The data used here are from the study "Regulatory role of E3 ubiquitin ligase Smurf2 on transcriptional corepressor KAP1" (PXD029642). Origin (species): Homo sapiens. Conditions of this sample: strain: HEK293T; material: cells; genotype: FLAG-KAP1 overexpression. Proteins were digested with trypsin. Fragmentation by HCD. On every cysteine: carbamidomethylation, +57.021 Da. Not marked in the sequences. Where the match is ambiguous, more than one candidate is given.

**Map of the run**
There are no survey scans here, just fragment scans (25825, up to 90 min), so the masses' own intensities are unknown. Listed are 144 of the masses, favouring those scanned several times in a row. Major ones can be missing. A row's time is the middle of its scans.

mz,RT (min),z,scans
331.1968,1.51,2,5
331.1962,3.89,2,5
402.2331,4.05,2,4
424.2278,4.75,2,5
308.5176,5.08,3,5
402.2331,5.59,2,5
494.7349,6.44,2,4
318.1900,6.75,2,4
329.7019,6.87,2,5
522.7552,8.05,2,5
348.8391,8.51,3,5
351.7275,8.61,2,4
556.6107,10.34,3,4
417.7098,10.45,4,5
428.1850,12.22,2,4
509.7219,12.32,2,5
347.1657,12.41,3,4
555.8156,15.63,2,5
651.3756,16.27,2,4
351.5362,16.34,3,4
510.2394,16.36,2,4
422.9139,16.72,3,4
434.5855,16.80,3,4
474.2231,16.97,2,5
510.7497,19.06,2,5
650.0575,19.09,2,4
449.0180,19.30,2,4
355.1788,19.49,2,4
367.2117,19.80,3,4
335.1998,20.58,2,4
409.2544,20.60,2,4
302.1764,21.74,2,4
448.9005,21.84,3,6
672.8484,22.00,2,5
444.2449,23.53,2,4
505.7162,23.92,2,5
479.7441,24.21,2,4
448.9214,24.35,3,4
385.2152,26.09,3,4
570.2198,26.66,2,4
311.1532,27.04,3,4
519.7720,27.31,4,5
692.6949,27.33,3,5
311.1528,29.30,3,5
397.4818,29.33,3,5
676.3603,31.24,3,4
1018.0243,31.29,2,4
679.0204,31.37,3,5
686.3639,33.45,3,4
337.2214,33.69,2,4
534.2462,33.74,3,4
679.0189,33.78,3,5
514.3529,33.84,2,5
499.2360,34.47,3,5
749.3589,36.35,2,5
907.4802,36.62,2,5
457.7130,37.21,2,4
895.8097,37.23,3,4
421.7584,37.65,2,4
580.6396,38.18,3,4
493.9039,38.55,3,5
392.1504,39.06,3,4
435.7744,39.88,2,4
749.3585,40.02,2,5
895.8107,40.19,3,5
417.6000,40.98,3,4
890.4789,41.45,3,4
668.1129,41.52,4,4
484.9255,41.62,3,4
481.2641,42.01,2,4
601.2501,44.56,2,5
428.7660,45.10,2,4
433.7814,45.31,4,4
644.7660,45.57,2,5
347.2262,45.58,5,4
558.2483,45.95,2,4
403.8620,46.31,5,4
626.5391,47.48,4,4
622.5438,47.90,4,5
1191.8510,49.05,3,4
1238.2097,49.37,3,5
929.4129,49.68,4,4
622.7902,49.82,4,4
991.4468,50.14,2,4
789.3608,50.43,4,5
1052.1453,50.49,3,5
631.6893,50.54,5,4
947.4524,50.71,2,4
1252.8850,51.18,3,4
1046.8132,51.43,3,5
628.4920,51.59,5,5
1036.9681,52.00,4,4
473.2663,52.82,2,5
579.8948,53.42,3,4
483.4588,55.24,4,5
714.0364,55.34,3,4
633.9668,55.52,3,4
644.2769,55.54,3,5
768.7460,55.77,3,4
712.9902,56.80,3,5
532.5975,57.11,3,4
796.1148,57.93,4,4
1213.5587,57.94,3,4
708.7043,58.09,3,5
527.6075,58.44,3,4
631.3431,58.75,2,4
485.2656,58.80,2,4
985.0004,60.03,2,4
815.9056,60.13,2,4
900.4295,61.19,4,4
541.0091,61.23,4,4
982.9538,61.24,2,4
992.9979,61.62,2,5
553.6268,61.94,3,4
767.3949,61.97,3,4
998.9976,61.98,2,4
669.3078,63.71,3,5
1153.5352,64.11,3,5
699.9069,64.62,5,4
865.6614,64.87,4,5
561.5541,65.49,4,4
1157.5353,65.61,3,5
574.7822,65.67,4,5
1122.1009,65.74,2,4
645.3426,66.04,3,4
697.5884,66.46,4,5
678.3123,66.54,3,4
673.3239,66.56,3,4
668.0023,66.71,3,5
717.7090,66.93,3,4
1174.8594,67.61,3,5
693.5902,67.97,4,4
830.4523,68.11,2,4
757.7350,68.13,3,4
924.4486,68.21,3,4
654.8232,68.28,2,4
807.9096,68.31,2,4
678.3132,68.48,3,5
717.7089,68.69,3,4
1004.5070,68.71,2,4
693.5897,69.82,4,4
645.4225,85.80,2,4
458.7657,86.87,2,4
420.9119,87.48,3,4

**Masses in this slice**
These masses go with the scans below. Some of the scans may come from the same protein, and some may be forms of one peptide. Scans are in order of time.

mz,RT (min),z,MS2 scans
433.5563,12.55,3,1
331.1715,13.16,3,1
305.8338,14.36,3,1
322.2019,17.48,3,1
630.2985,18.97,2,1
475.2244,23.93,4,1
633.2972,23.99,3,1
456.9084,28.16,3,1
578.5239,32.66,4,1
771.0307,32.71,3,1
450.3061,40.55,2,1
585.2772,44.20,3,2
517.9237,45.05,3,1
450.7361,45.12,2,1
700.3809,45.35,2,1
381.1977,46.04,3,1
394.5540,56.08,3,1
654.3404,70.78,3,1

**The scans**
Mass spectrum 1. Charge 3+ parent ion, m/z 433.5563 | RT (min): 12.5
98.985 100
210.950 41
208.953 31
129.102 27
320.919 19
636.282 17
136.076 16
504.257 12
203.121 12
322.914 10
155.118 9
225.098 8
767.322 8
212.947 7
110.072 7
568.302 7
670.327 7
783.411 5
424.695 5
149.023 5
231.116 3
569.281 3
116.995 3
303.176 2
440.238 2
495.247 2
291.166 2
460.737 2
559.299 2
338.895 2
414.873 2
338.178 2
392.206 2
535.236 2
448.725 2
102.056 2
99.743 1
First choice: YKSHLTEHQR
Match probability: 0.99
From: Zinc finger protein 776 (ZNF776, Q68DI1)
Identified fragments:
102.056  imm E
110.072  imm H
136.076  imm Y
303.176  y2
392.206  y6++
440.238  y3
460.737  y7++
495.247  y8-H2O++
504.257  y8++
559.299  y9-H2O++
568.302  y9++
569.281  y4
670.327  y5
783.411  y6

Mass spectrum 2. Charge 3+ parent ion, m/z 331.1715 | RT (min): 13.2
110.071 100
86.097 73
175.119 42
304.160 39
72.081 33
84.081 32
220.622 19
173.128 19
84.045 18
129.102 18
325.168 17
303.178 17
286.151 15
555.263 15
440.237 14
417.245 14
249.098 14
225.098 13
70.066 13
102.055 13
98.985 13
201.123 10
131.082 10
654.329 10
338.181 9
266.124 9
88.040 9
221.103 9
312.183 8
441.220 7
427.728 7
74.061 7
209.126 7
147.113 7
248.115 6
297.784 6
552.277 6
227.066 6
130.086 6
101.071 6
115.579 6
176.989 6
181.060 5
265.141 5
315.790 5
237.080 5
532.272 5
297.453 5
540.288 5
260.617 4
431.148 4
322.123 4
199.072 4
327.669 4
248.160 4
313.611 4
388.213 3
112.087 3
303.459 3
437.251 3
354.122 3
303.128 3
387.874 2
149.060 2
First choice: HSLVDHQR
Match probability: 0.90
From: Zinc finger protein 776 (ZNF776, Q68DI1)
Identified fragments:
72.081  imm V
84.045  imm Q-NH3
86.097  imm L/I
88.040  imm D
101.071  imm Q
110.071  imm H
112.087  imm R-NH3
173.128  SL-CO internal
175.119  y1
201.123  SL internal
220.622  y3++
225.098  b2
266.124  HQ internal
286.151  y2-NH3
303.178  y2
325.168  precursor-H2O+++
327.669  y5++
338.181  b3
427.728  y7++
437.251  b4
440.237  y3
552.277  b5
555.263  y4
654.329  y5

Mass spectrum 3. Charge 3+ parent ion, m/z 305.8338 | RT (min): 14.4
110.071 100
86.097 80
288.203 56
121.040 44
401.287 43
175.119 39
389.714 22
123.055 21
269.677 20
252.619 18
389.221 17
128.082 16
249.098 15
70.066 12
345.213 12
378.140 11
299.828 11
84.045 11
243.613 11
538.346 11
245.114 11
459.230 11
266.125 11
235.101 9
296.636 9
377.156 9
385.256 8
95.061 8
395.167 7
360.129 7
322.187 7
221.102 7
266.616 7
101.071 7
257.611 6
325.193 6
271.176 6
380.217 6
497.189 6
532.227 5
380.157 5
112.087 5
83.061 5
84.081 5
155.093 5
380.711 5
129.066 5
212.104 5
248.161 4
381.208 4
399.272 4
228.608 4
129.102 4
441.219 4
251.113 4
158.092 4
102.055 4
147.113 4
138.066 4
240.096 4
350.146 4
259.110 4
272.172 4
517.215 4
First choice: QQEEILR
Match probability: 0.40
From: GRB10-interacting GYF protein 2 (GIGYF2, Q6Y7W6) (or a close relative), if the peptide is right
Identified fragments:
84.045  imm E-H2O
86.097  imm L/I
101.071  a1
102.055  imm E
112.087  imm R-NH3
158.092  y1-NH3
175.119  y1
240.096  b2-NH3
271.176  y2-NH3
288.203  y2
299.828  precursor-H2O+++
401.287  y3

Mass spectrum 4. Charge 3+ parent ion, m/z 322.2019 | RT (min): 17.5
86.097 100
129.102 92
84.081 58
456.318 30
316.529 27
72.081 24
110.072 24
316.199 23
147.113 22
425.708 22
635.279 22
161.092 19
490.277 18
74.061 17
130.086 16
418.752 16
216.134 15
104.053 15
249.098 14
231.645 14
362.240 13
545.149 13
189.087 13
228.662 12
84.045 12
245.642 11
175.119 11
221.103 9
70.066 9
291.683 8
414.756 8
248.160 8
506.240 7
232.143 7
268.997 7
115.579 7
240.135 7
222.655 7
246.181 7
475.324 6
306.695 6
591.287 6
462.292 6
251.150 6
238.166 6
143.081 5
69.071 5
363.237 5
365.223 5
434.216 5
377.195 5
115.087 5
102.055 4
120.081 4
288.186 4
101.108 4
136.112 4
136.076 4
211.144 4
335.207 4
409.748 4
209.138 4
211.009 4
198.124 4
First choice: [-17.0265]-QKIHISKK
Match probability: 0.99
From: Large ribosomal subunit protein uL16 (RPL10, P27635) (or a close relative)
Identified fragments:
74.061  y1++
84.045  a1
84.081  imm K-NH3
86.097  imm L/I
101.108  imm K
110.072  imm H
129.102  y1-H2O
130.086  y1-NH3
147.113  y1
238.166  y4++
240.135  b2
245.642  b4++
306.695  y5++
316.199  precursor-H2O+++
316.529  precursor-NH3+++
335.207  b3-H2O
362.240  y3
363.237  y6++
409.748  b7++
475.324  y4
490.277  b4

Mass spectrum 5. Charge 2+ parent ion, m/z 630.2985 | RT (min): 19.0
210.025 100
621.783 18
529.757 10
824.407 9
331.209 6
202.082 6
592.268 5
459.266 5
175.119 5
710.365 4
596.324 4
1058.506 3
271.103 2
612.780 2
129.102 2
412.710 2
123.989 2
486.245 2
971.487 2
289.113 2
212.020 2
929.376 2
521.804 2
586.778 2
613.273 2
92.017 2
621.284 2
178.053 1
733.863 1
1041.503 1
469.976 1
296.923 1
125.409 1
First choice: SNSFNNHQGVR
Match probability: 0.99
From: Zinc finger protein 776 (ZNF776, Q68DI1)
Identified fragments:
175.119  y1
202.082  b2
271.103  b3-H2O
289.113  b3
331.209  y3
412.710  y7++
459.266  y4
486.245  y8++
529.757  y9++
586.778  y10++
596.324  y5
621.284  precursor-H2O++
621.783  precursor-NH3++
710.365  y6
824.407  y7
929.376  b8
971.487  y8
1058.506  y9

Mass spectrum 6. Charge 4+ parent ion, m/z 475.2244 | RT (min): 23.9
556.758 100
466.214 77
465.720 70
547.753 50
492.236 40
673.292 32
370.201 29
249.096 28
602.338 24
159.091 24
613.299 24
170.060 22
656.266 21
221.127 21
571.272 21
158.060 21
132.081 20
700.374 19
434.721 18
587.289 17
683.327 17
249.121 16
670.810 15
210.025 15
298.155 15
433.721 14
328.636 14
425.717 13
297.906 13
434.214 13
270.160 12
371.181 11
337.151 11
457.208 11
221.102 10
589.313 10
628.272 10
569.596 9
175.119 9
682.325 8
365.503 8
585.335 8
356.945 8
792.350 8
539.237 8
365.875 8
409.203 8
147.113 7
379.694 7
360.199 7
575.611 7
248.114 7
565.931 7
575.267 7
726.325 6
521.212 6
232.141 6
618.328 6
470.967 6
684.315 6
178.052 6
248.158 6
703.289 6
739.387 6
First choice: WKDQDIEDEHKNQGR
Match probability: 0.99
From: Zinc finger protein 490 (ZNF490, Q9ULM2)
Identified fragments:
159.091  imm W
175.119  y1
232.141  y2
298.155  b2-NH3
328.636  b5-NH3++
337.151  b5++
360.199  y3
370.201  y6++
409.203  y10+++
425.717  y7-H2O++
434.721  y7++
470.967  precursor-NH3++++
492.236  y8++
547.753  y9-H2O++
556.758  y9++
571.272  y14+++
575.267  b14+++
602.338  y5
613.299  y10++
656.266  b5-NH3
670.810  y11++
673.292  b5
726.325  y12-NH3++
792.350  y13++

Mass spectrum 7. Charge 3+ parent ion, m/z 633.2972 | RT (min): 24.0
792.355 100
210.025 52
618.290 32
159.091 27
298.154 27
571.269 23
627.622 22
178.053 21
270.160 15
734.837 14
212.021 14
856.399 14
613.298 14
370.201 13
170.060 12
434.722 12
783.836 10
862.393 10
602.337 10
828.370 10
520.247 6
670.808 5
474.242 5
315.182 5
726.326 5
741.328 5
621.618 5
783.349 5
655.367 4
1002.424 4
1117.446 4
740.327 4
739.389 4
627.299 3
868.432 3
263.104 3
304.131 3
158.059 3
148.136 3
The same neutral mass as scan 6, in a different charge state and at about the same time. Recurring here: scan 6's y5, y6++, y7++, y10++, y11++, y13++ and y14+++.
First choice: WKDQDIEDEHKNQGR
Match probability: 0.99
From: Zinc finger protein 490 (ZNF490, Q9ULM2)
Identified fragments:
159.091  imm W
298.154  b2-NH3
315.182  b2
370.201  y6++
434.722  y7++
474.242  y4
571.269  y14+++
602.337  y5
613.298  y10++
627.299  precursor-H2O+++
627.622  precursor-NH3+++
670.808  y11++
726.326  y12-NH3++
734.837  y12++
739.389  y6
783.349  y13-H2O++
783.836  y13-NH3++
792.355  y13++
856.399  y14++
862.393  b14++
868.432  y7

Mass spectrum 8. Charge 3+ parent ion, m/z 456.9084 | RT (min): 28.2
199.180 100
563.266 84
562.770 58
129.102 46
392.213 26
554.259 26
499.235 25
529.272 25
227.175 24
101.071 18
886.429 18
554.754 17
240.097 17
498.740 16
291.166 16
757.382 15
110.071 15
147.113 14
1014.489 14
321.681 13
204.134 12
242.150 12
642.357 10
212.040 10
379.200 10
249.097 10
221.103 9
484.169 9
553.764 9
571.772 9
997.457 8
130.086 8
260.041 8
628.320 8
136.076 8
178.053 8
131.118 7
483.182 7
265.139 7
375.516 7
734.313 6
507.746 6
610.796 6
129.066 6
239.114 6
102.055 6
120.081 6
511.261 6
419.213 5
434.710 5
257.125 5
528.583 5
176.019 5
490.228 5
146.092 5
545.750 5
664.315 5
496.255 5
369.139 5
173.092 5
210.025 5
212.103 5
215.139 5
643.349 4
First choice: LLQQEDIHTSGK
Match probability: 0.99
From: Zinc finger protein 776 (ZNF776, Q68DI1)
Identified fragments:
101.071  imm Q
102.055  imm E
110.071  imm H
129.102  y1-H2O
130.086  y1-NH3
147.113  y1
199.180  a2
204.134  y2
221.103  HT-H2O internal
227.175  b2
239.114  HT internal
242.150  LQ internal
257.125  QQ internal
265.139  y5++
291.166  y3
321.681  y6++
379.200  y7++
392.213  y4
419.213  y11+++
434.710  y8-H2O++
498.740  y9-H2O++
499.235  y9-NH3++
507.746  y9++
511.261  y5-H2O
529.272  y5
562.770  y10-H2O++
563.266  y10-NH3++
571.772  y10++
628.320  y11++
642.357  y6
757.382  y7
886.429  y8
997.457  y9-NH3
1014.489  y9

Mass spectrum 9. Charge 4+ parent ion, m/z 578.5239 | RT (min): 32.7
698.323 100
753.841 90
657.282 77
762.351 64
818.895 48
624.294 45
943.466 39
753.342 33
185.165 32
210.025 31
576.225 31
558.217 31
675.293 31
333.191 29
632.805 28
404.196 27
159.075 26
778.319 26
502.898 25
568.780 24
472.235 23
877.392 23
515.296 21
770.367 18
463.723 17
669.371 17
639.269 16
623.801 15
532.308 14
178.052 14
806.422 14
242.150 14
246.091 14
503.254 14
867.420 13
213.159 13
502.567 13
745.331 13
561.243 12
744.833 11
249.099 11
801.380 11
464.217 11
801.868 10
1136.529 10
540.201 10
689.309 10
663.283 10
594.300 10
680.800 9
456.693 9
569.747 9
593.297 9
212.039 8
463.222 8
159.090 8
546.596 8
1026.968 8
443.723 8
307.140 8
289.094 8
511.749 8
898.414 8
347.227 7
First choice: TGTGGSDVLQMQNSEHHGQSIK
Match probability: 0.99
From: Zinc finger protein 490 (ZNF490, Q9ULM2)
Identified fragments:
159.075  b2
185.165  VL-CO internal
213.159  VL internal
242.150  LQ internal
347.227  y3
511.749  y9++
532.308  y5
558.217  b7-H2O
568.780  y10++
576.225  b7
623.801  y11-H2O++
624.294  y11-NH3++
632.805  y11++
657.282  b8-H2O
669.371  y6
675.293  b8
689.309  y12-H2O++
698.323  y12++
753.342  y13-H2O++
753.841  y13-NH3++
762.351  y13++
770.367  b9-H2O
806.422  y7
818.895  y14++
898.414  b10-H2O
1136.529  y10

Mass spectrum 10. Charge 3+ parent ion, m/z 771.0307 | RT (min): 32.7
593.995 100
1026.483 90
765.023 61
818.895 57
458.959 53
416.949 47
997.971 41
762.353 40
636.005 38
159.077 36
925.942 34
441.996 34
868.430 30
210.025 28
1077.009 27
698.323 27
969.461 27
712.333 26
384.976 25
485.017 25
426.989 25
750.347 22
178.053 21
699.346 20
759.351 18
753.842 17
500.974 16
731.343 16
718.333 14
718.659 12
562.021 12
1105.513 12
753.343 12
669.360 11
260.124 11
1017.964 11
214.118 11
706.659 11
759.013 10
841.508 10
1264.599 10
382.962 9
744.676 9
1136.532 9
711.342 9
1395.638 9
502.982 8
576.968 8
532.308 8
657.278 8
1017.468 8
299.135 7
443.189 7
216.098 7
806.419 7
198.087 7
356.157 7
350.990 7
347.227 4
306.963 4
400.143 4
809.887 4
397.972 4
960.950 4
The same neutral mass as scan 9, at another charge and at about the same time. Recurring here: that scan's y3, y5, y6, y7, y10, y12++, y13++ and y14++.
First choice: TGTGGSDVLQMQNSEHHGQSIK
Match probability: 0.99
From: Zinc finger protein 490 (ZNF490, Q9ULM2)
Identified fragments:
159.077  b2
198.087  QS-H2O internal
216.098  QS internal
260.124  b3
299.135  b4-H2O
347.227  y3
356.157  b5-H2O
443.189  b6-H2O
532.308  y5
657.278  b8-H2O
669.360  y6
698.323  y12++
718.333  y20+++
753.343  y13-H2O++
753.842  y13-NH3++
762.353  y13++
765.023  precursor-H2O+++
806.419  y7
809.887  y14-H2O++
818.895  y14++
868.430  y15++
925.942  y16++
960.950  y17-NH3++
969.461  y17++
997.971  y18++
1017.468  y19-H2O++
1017.964  y19-NH3++
1026.483  y19++
1077.009  y20++
1105.513  y21++
1136.532  y10
1264.599  y11
1395.638  y12

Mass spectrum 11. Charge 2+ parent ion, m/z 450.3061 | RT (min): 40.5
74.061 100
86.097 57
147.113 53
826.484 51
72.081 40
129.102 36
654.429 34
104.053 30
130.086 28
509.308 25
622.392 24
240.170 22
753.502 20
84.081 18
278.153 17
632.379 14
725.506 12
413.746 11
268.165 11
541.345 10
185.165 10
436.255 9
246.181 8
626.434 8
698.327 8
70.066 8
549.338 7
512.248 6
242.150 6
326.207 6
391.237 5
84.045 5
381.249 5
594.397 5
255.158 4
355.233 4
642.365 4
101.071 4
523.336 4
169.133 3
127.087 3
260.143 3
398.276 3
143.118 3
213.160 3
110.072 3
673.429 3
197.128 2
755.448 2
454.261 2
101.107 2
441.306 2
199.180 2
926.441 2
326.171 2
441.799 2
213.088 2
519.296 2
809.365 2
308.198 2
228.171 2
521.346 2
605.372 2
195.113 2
First choice: LARISLVK
Match probability: 0.45
From: PI-PLC X domain-containing protein 2 (PLCXD2, Q0VAA5), if the peptide is right
Identified fragments:
72.081  imm V
84.081  imm K-NH3
86.097  imm L/I
101.107  imm K
129.102  y1-H2O
130.086  y1-NH3
147.113  y1
228.171  y2-H2O
246.181  y2
523.336  b5-H2O
541.345  b5
626.434  a6
654.429  b6
725.506  a7
753.502  b7

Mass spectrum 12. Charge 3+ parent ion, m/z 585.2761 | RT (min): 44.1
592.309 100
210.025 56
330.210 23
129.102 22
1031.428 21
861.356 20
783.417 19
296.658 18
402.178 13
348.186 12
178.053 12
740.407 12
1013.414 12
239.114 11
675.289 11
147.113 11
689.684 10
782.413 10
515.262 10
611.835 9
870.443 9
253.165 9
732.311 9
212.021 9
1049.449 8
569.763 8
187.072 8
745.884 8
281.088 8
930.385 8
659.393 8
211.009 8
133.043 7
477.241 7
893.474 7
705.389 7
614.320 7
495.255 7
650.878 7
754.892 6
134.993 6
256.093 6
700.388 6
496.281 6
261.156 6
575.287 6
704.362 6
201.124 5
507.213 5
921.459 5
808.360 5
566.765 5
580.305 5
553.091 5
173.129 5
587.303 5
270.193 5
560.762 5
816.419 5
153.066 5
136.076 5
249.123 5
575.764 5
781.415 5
First choice: THYICGESTIPFSNK
Match probability: 0.99
From: Zinc finger protein 776 (ZNF776, Q68DI1)
Identified fragments:
129.102  y1-H2O
133.043  imm C(cam)
136.076  imm Y
147.113  y1
187.072  GE internal
239.114  b2
261.156  y2
296.658  y5++
348.186  y3
402.178  b3
477.241  y4-H2O
495.255  y4
515.262  b4
575.287  y5-NH3
592.309  y5
675.289  b5
705.389  y6
732.311  b6
861.356  b7
893.474  y8
930.385  b8-H2O
1031.428  b9-H2O

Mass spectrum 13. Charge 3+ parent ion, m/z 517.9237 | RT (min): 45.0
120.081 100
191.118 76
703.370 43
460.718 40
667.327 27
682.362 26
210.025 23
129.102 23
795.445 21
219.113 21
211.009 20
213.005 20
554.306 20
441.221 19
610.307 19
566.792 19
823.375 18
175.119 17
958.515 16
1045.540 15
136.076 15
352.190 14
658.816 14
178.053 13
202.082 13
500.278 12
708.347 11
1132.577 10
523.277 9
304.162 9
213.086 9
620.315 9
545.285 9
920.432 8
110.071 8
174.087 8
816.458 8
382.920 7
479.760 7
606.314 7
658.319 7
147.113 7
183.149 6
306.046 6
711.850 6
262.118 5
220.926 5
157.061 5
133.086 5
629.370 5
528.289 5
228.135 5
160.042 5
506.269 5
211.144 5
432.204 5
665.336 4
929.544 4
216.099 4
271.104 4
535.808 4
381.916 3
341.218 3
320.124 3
First choice: AFNSSSYLQLHER
Match probability: 0.99
From: Zinc finger protein 490 (ZNF490, Q9ULM2)
Identified fragments:
110.071  imm H
120.081  imm F
136.076  imm Y
174.087  NS-CO internal
175.119  y1
191.118  a2
202.082  NS internal
219.113  b2
262.118  FN internal
304.162  y2
441.221  y3
479.760  y7++
523.277  y8++
554.306  y4
566.792  y9++
610.307  y10++
658.319  y11-H2O++
658.816  y11-NH3++
665.336  y5-NH3
667.327  y11++
682.362  y5
795.445  y6
958.515  y7
1045.540  y8
1132.577  y9

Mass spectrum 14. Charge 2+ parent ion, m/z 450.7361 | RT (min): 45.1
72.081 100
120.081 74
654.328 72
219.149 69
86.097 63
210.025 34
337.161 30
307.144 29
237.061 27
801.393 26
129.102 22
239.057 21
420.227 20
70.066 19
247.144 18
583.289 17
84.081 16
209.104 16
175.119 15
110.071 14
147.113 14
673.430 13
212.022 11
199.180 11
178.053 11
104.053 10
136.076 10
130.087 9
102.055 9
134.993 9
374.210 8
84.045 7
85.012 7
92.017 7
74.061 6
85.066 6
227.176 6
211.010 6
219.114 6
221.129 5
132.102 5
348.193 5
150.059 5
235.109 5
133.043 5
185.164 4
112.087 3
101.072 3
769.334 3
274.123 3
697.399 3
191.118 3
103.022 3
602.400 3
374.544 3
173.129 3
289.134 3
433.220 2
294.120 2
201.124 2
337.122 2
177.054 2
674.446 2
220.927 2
First choice: VFAYLCK
Match probability: 0.99
From: Centrosomal protein of 70 kDa (CEP70, Q8NHQ1)
Identified fragments:
72.081  imm V
84.081  imm K-NH3
86.097  imm L/I
120.081  imm F
129.102  y1-H2O
130.087  y1-NH3
133.043  imm C(cam)
136.076  imm Y
147.113  y1
191.118  FA-CO internal
219.114  FA internal
219.149  a2
235.109  AY internal
247.144  b2
274.123  LC internal
289.134  y2-H2O
307.144  y2
348.193  AYL internal
420.227  y3
583.289  y4
654.328  y5
801.393  y6

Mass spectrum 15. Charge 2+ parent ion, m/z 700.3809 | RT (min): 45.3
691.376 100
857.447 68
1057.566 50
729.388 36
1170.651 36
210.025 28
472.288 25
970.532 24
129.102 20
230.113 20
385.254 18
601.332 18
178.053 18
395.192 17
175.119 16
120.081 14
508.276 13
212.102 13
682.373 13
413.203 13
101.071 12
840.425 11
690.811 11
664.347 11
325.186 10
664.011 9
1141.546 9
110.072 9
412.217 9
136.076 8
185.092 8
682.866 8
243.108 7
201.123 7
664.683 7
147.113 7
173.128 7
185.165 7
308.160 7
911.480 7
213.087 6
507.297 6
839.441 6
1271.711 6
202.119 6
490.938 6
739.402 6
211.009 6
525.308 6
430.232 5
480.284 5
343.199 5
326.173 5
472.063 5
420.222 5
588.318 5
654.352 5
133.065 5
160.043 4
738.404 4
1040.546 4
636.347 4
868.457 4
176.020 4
First choice: QTLSIQQESPLR
Match probability: 0.99
From: Zinc finger protein 776 (ZNF776, Q68DI1)
Identified fragments:
101.071  a1
173.128  LS-CO internal
175.119  y1
185.092  SP internal
201.123  LS internal
202.119  a2
212.102  b2-H2O
213.087  b2-NH3
230.113  b2
325.186  b3-H2O
326.173  b3-NH3
343.199  b3
385.254  y3
412.217  b4-H2O
413.203  b4-NH3
420.222  y7-H2O++
430.232  b4
472.288  y4
525.308  b5-H2O
601.332  y5
636.347  y11++
654.352  b6-NH3
691.376  precursor-H2O++
729.388  y6
839.441  y7-H2O
840.425  y7-NH3
857.447  y7
970.532  y8
1040.546  y9-NH3
1057.566  y9
1170.651  y10
1271.711  y11

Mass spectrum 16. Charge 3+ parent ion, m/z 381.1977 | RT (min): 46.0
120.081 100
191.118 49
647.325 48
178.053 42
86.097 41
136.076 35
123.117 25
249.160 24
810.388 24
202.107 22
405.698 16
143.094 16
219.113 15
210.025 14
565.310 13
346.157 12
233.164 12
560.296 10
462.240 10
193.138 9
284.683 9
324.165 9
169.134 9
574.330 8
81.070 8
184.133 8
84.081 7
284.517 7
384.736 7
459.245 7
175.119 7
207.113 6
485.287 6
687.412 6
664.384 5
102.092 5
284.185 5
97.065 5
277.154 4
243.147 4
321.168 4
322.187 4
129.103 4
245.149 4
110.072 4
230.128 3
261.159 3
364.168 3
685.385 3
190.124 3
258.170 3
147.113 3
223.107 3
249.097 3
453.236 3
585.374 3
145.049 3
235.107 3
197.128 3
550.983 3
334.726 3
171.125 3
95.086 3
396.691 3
First choice: AFLYSTHFR
Match probability: 0.99
From: Zinc finger protein 490 (ZNF490, Q9ULM2)
Identified fragments:
86.097  imm L/I
110.072  imm H
120.081  imm F
136.076  imm Y
175.119  y1
191.118  a2
219.113  b2
230.128  y3++
233.164  FL-CO internal
249.160  LY-CO internal
261.159  FL internal
277.154  LY internal
322.187  y2
324.165  y5++
396.691  y6-H2O++
405.698  y6++
453.236  y7-H2O++
459.245  y3
462.240  y7++
560.296  y4
647.325  y5
810.388  y6

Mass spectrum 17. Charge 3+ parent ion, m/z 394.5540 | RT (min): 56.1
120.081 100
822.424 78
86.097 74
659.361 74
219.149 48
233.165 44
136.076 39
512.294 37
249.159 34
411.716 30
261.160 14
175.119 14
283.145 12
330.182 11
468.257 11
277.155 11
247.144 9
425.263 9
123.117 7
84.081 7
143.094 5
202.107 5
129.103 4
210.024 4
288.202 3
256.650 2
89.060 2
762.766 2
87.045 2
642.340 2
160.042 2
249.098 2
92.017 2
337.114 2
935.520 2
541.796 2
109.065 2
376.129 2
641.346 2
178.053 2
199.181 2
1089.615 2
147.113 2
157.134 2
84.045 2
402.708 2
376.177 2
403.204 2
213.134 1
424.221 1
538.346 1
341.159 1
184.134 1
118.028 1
First choice: VFIYFSHLR
Match probability: 0.99
From: Zinc finger protein 490 (ZNF490, Q9ULM2)
Identified fragments:
86.097  imm L/I
120.081  imm F
136.076  imm Y
175.119  y1
213.134  y3++
219.149  a2
233.165  FI-CO internal
247.144  b2
249.159  IY-CO internal
256.650  y4++
261.160  FI internal
277.155  IY internal
288.202  y2
330.182  y5++
402.708  y6-H2O++
403.204  y6-NH3++
411.716  y6++
424.221  FIY internal
425.263  y3
468.257  y7++
512.294  y4
541.796  y8++
641.346  y5-H2O
642.340  y5-NH3
659.361  y5
822.424  y6

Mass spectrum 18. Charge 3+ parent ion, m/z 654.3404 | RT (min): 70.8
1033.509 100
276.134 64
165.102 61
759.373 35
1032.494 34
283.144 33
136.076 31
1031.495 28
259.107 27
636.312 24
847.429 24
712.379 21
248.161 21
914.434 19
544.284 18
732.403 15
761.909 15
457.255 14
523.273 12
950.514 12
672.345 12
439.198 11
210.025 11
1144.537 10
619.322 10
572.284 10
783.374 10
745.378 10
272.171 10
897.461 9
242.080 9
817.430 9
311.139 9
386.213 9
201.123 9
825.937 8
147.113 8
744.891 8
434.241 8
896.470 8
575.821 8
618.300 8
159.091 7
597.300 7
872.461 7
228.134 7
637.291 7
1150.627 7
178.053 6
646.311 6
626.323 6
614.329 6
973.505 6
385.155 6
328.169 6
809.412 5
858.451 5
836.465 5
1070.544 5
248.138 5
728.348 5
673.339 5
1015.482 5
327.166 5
First choice: YFQVLCSINSIIHNPR
Match probability: 0.99
From: Centrosomal protein of 70 kDa (CEP70, Q8NHQ1)
Identified fragments:
136.076  imm Y
272.171  y2
283.144  a2
311.139  b2
386.213  y3
439.198  b3
523.273  y4
575.821  y10++
712.379  y12++
761.909  y13++
817.430  y14-NH3++
825.937  y14++
836.465  y7
950.514  y8
1150.627  y10

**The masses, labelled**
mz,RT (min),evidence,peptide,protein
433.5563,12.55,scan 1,YKSHLTEHQR,ZNF776
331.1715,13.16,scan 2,HSLVDHQR,ZNF776
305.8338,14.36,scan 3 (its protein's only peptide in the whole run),QQEEILR (only a guess),"GIGYF2 (or a close relative), if the peptide is right (rests on one peptide)"
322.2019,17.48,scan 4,[-17.0265]-QKIHISKK,RPL10 (or a close relative)
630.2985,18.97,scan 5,SNSFNNHQGVR,ZNF776
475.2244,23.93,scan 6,WKDQDIEDEHKNQGR,ZNF490
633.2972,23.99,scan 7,WKDQDIEDEHKNQGR,ZNF490
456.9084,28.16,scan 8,LLQQEDIHTSGK,ZNF776
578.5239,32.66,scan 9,TGTGGSDVLQMQNSEHHGQSIK,ZNF490
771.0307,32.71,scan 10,TGTGGSDVLQMQNSEHHGQSIK,ZNF490
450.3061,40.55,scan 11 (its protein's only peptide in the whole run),LARISLVK (only a guess),"PLCXD2, if the peptide is right (rests on one peptide)"
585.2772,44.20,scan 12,THYICGESTIPFSNK,ZNF776
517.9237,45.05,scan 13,AFNSSSYLQLHER,ZNF490
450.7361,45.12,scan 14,VFAYLCK,CEP70
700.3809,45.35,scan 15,QTLSIQQESPLR,ZNF776
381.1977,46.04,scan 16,AFLYSTHFR,ZNF490
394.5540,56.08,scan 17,VFIYFSHLR,ZNF490
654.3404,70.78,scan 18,YFQVLCSINSIIHNPR,CEP70

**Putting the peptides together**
- Scans 1, 2, 5, 8, 12 and 15: 6 peptides of Zinc finger protein 776 (ZNF776, Q68DI1). These scans cover residues 67-78, 179-190, 206-220, 248-258, 305-312 and 415-424 of its 518 residues.
- Scans 6, 7, 9, 10, 13, 16 and 17: 5 peptides of Zinc finger protein 490 (ZNF490, Q9ULM2). These scans cover residues 30-51, 100-114, 398-410, 426-434 and 454-462 of its 529 residues.
- Scans 14 and 18: 2 peptides of Centrosomal protein of 70 kDa (CEP70, Q8NHQ1). These scans cover residues 196-202 and 348-363 of its 597 residues.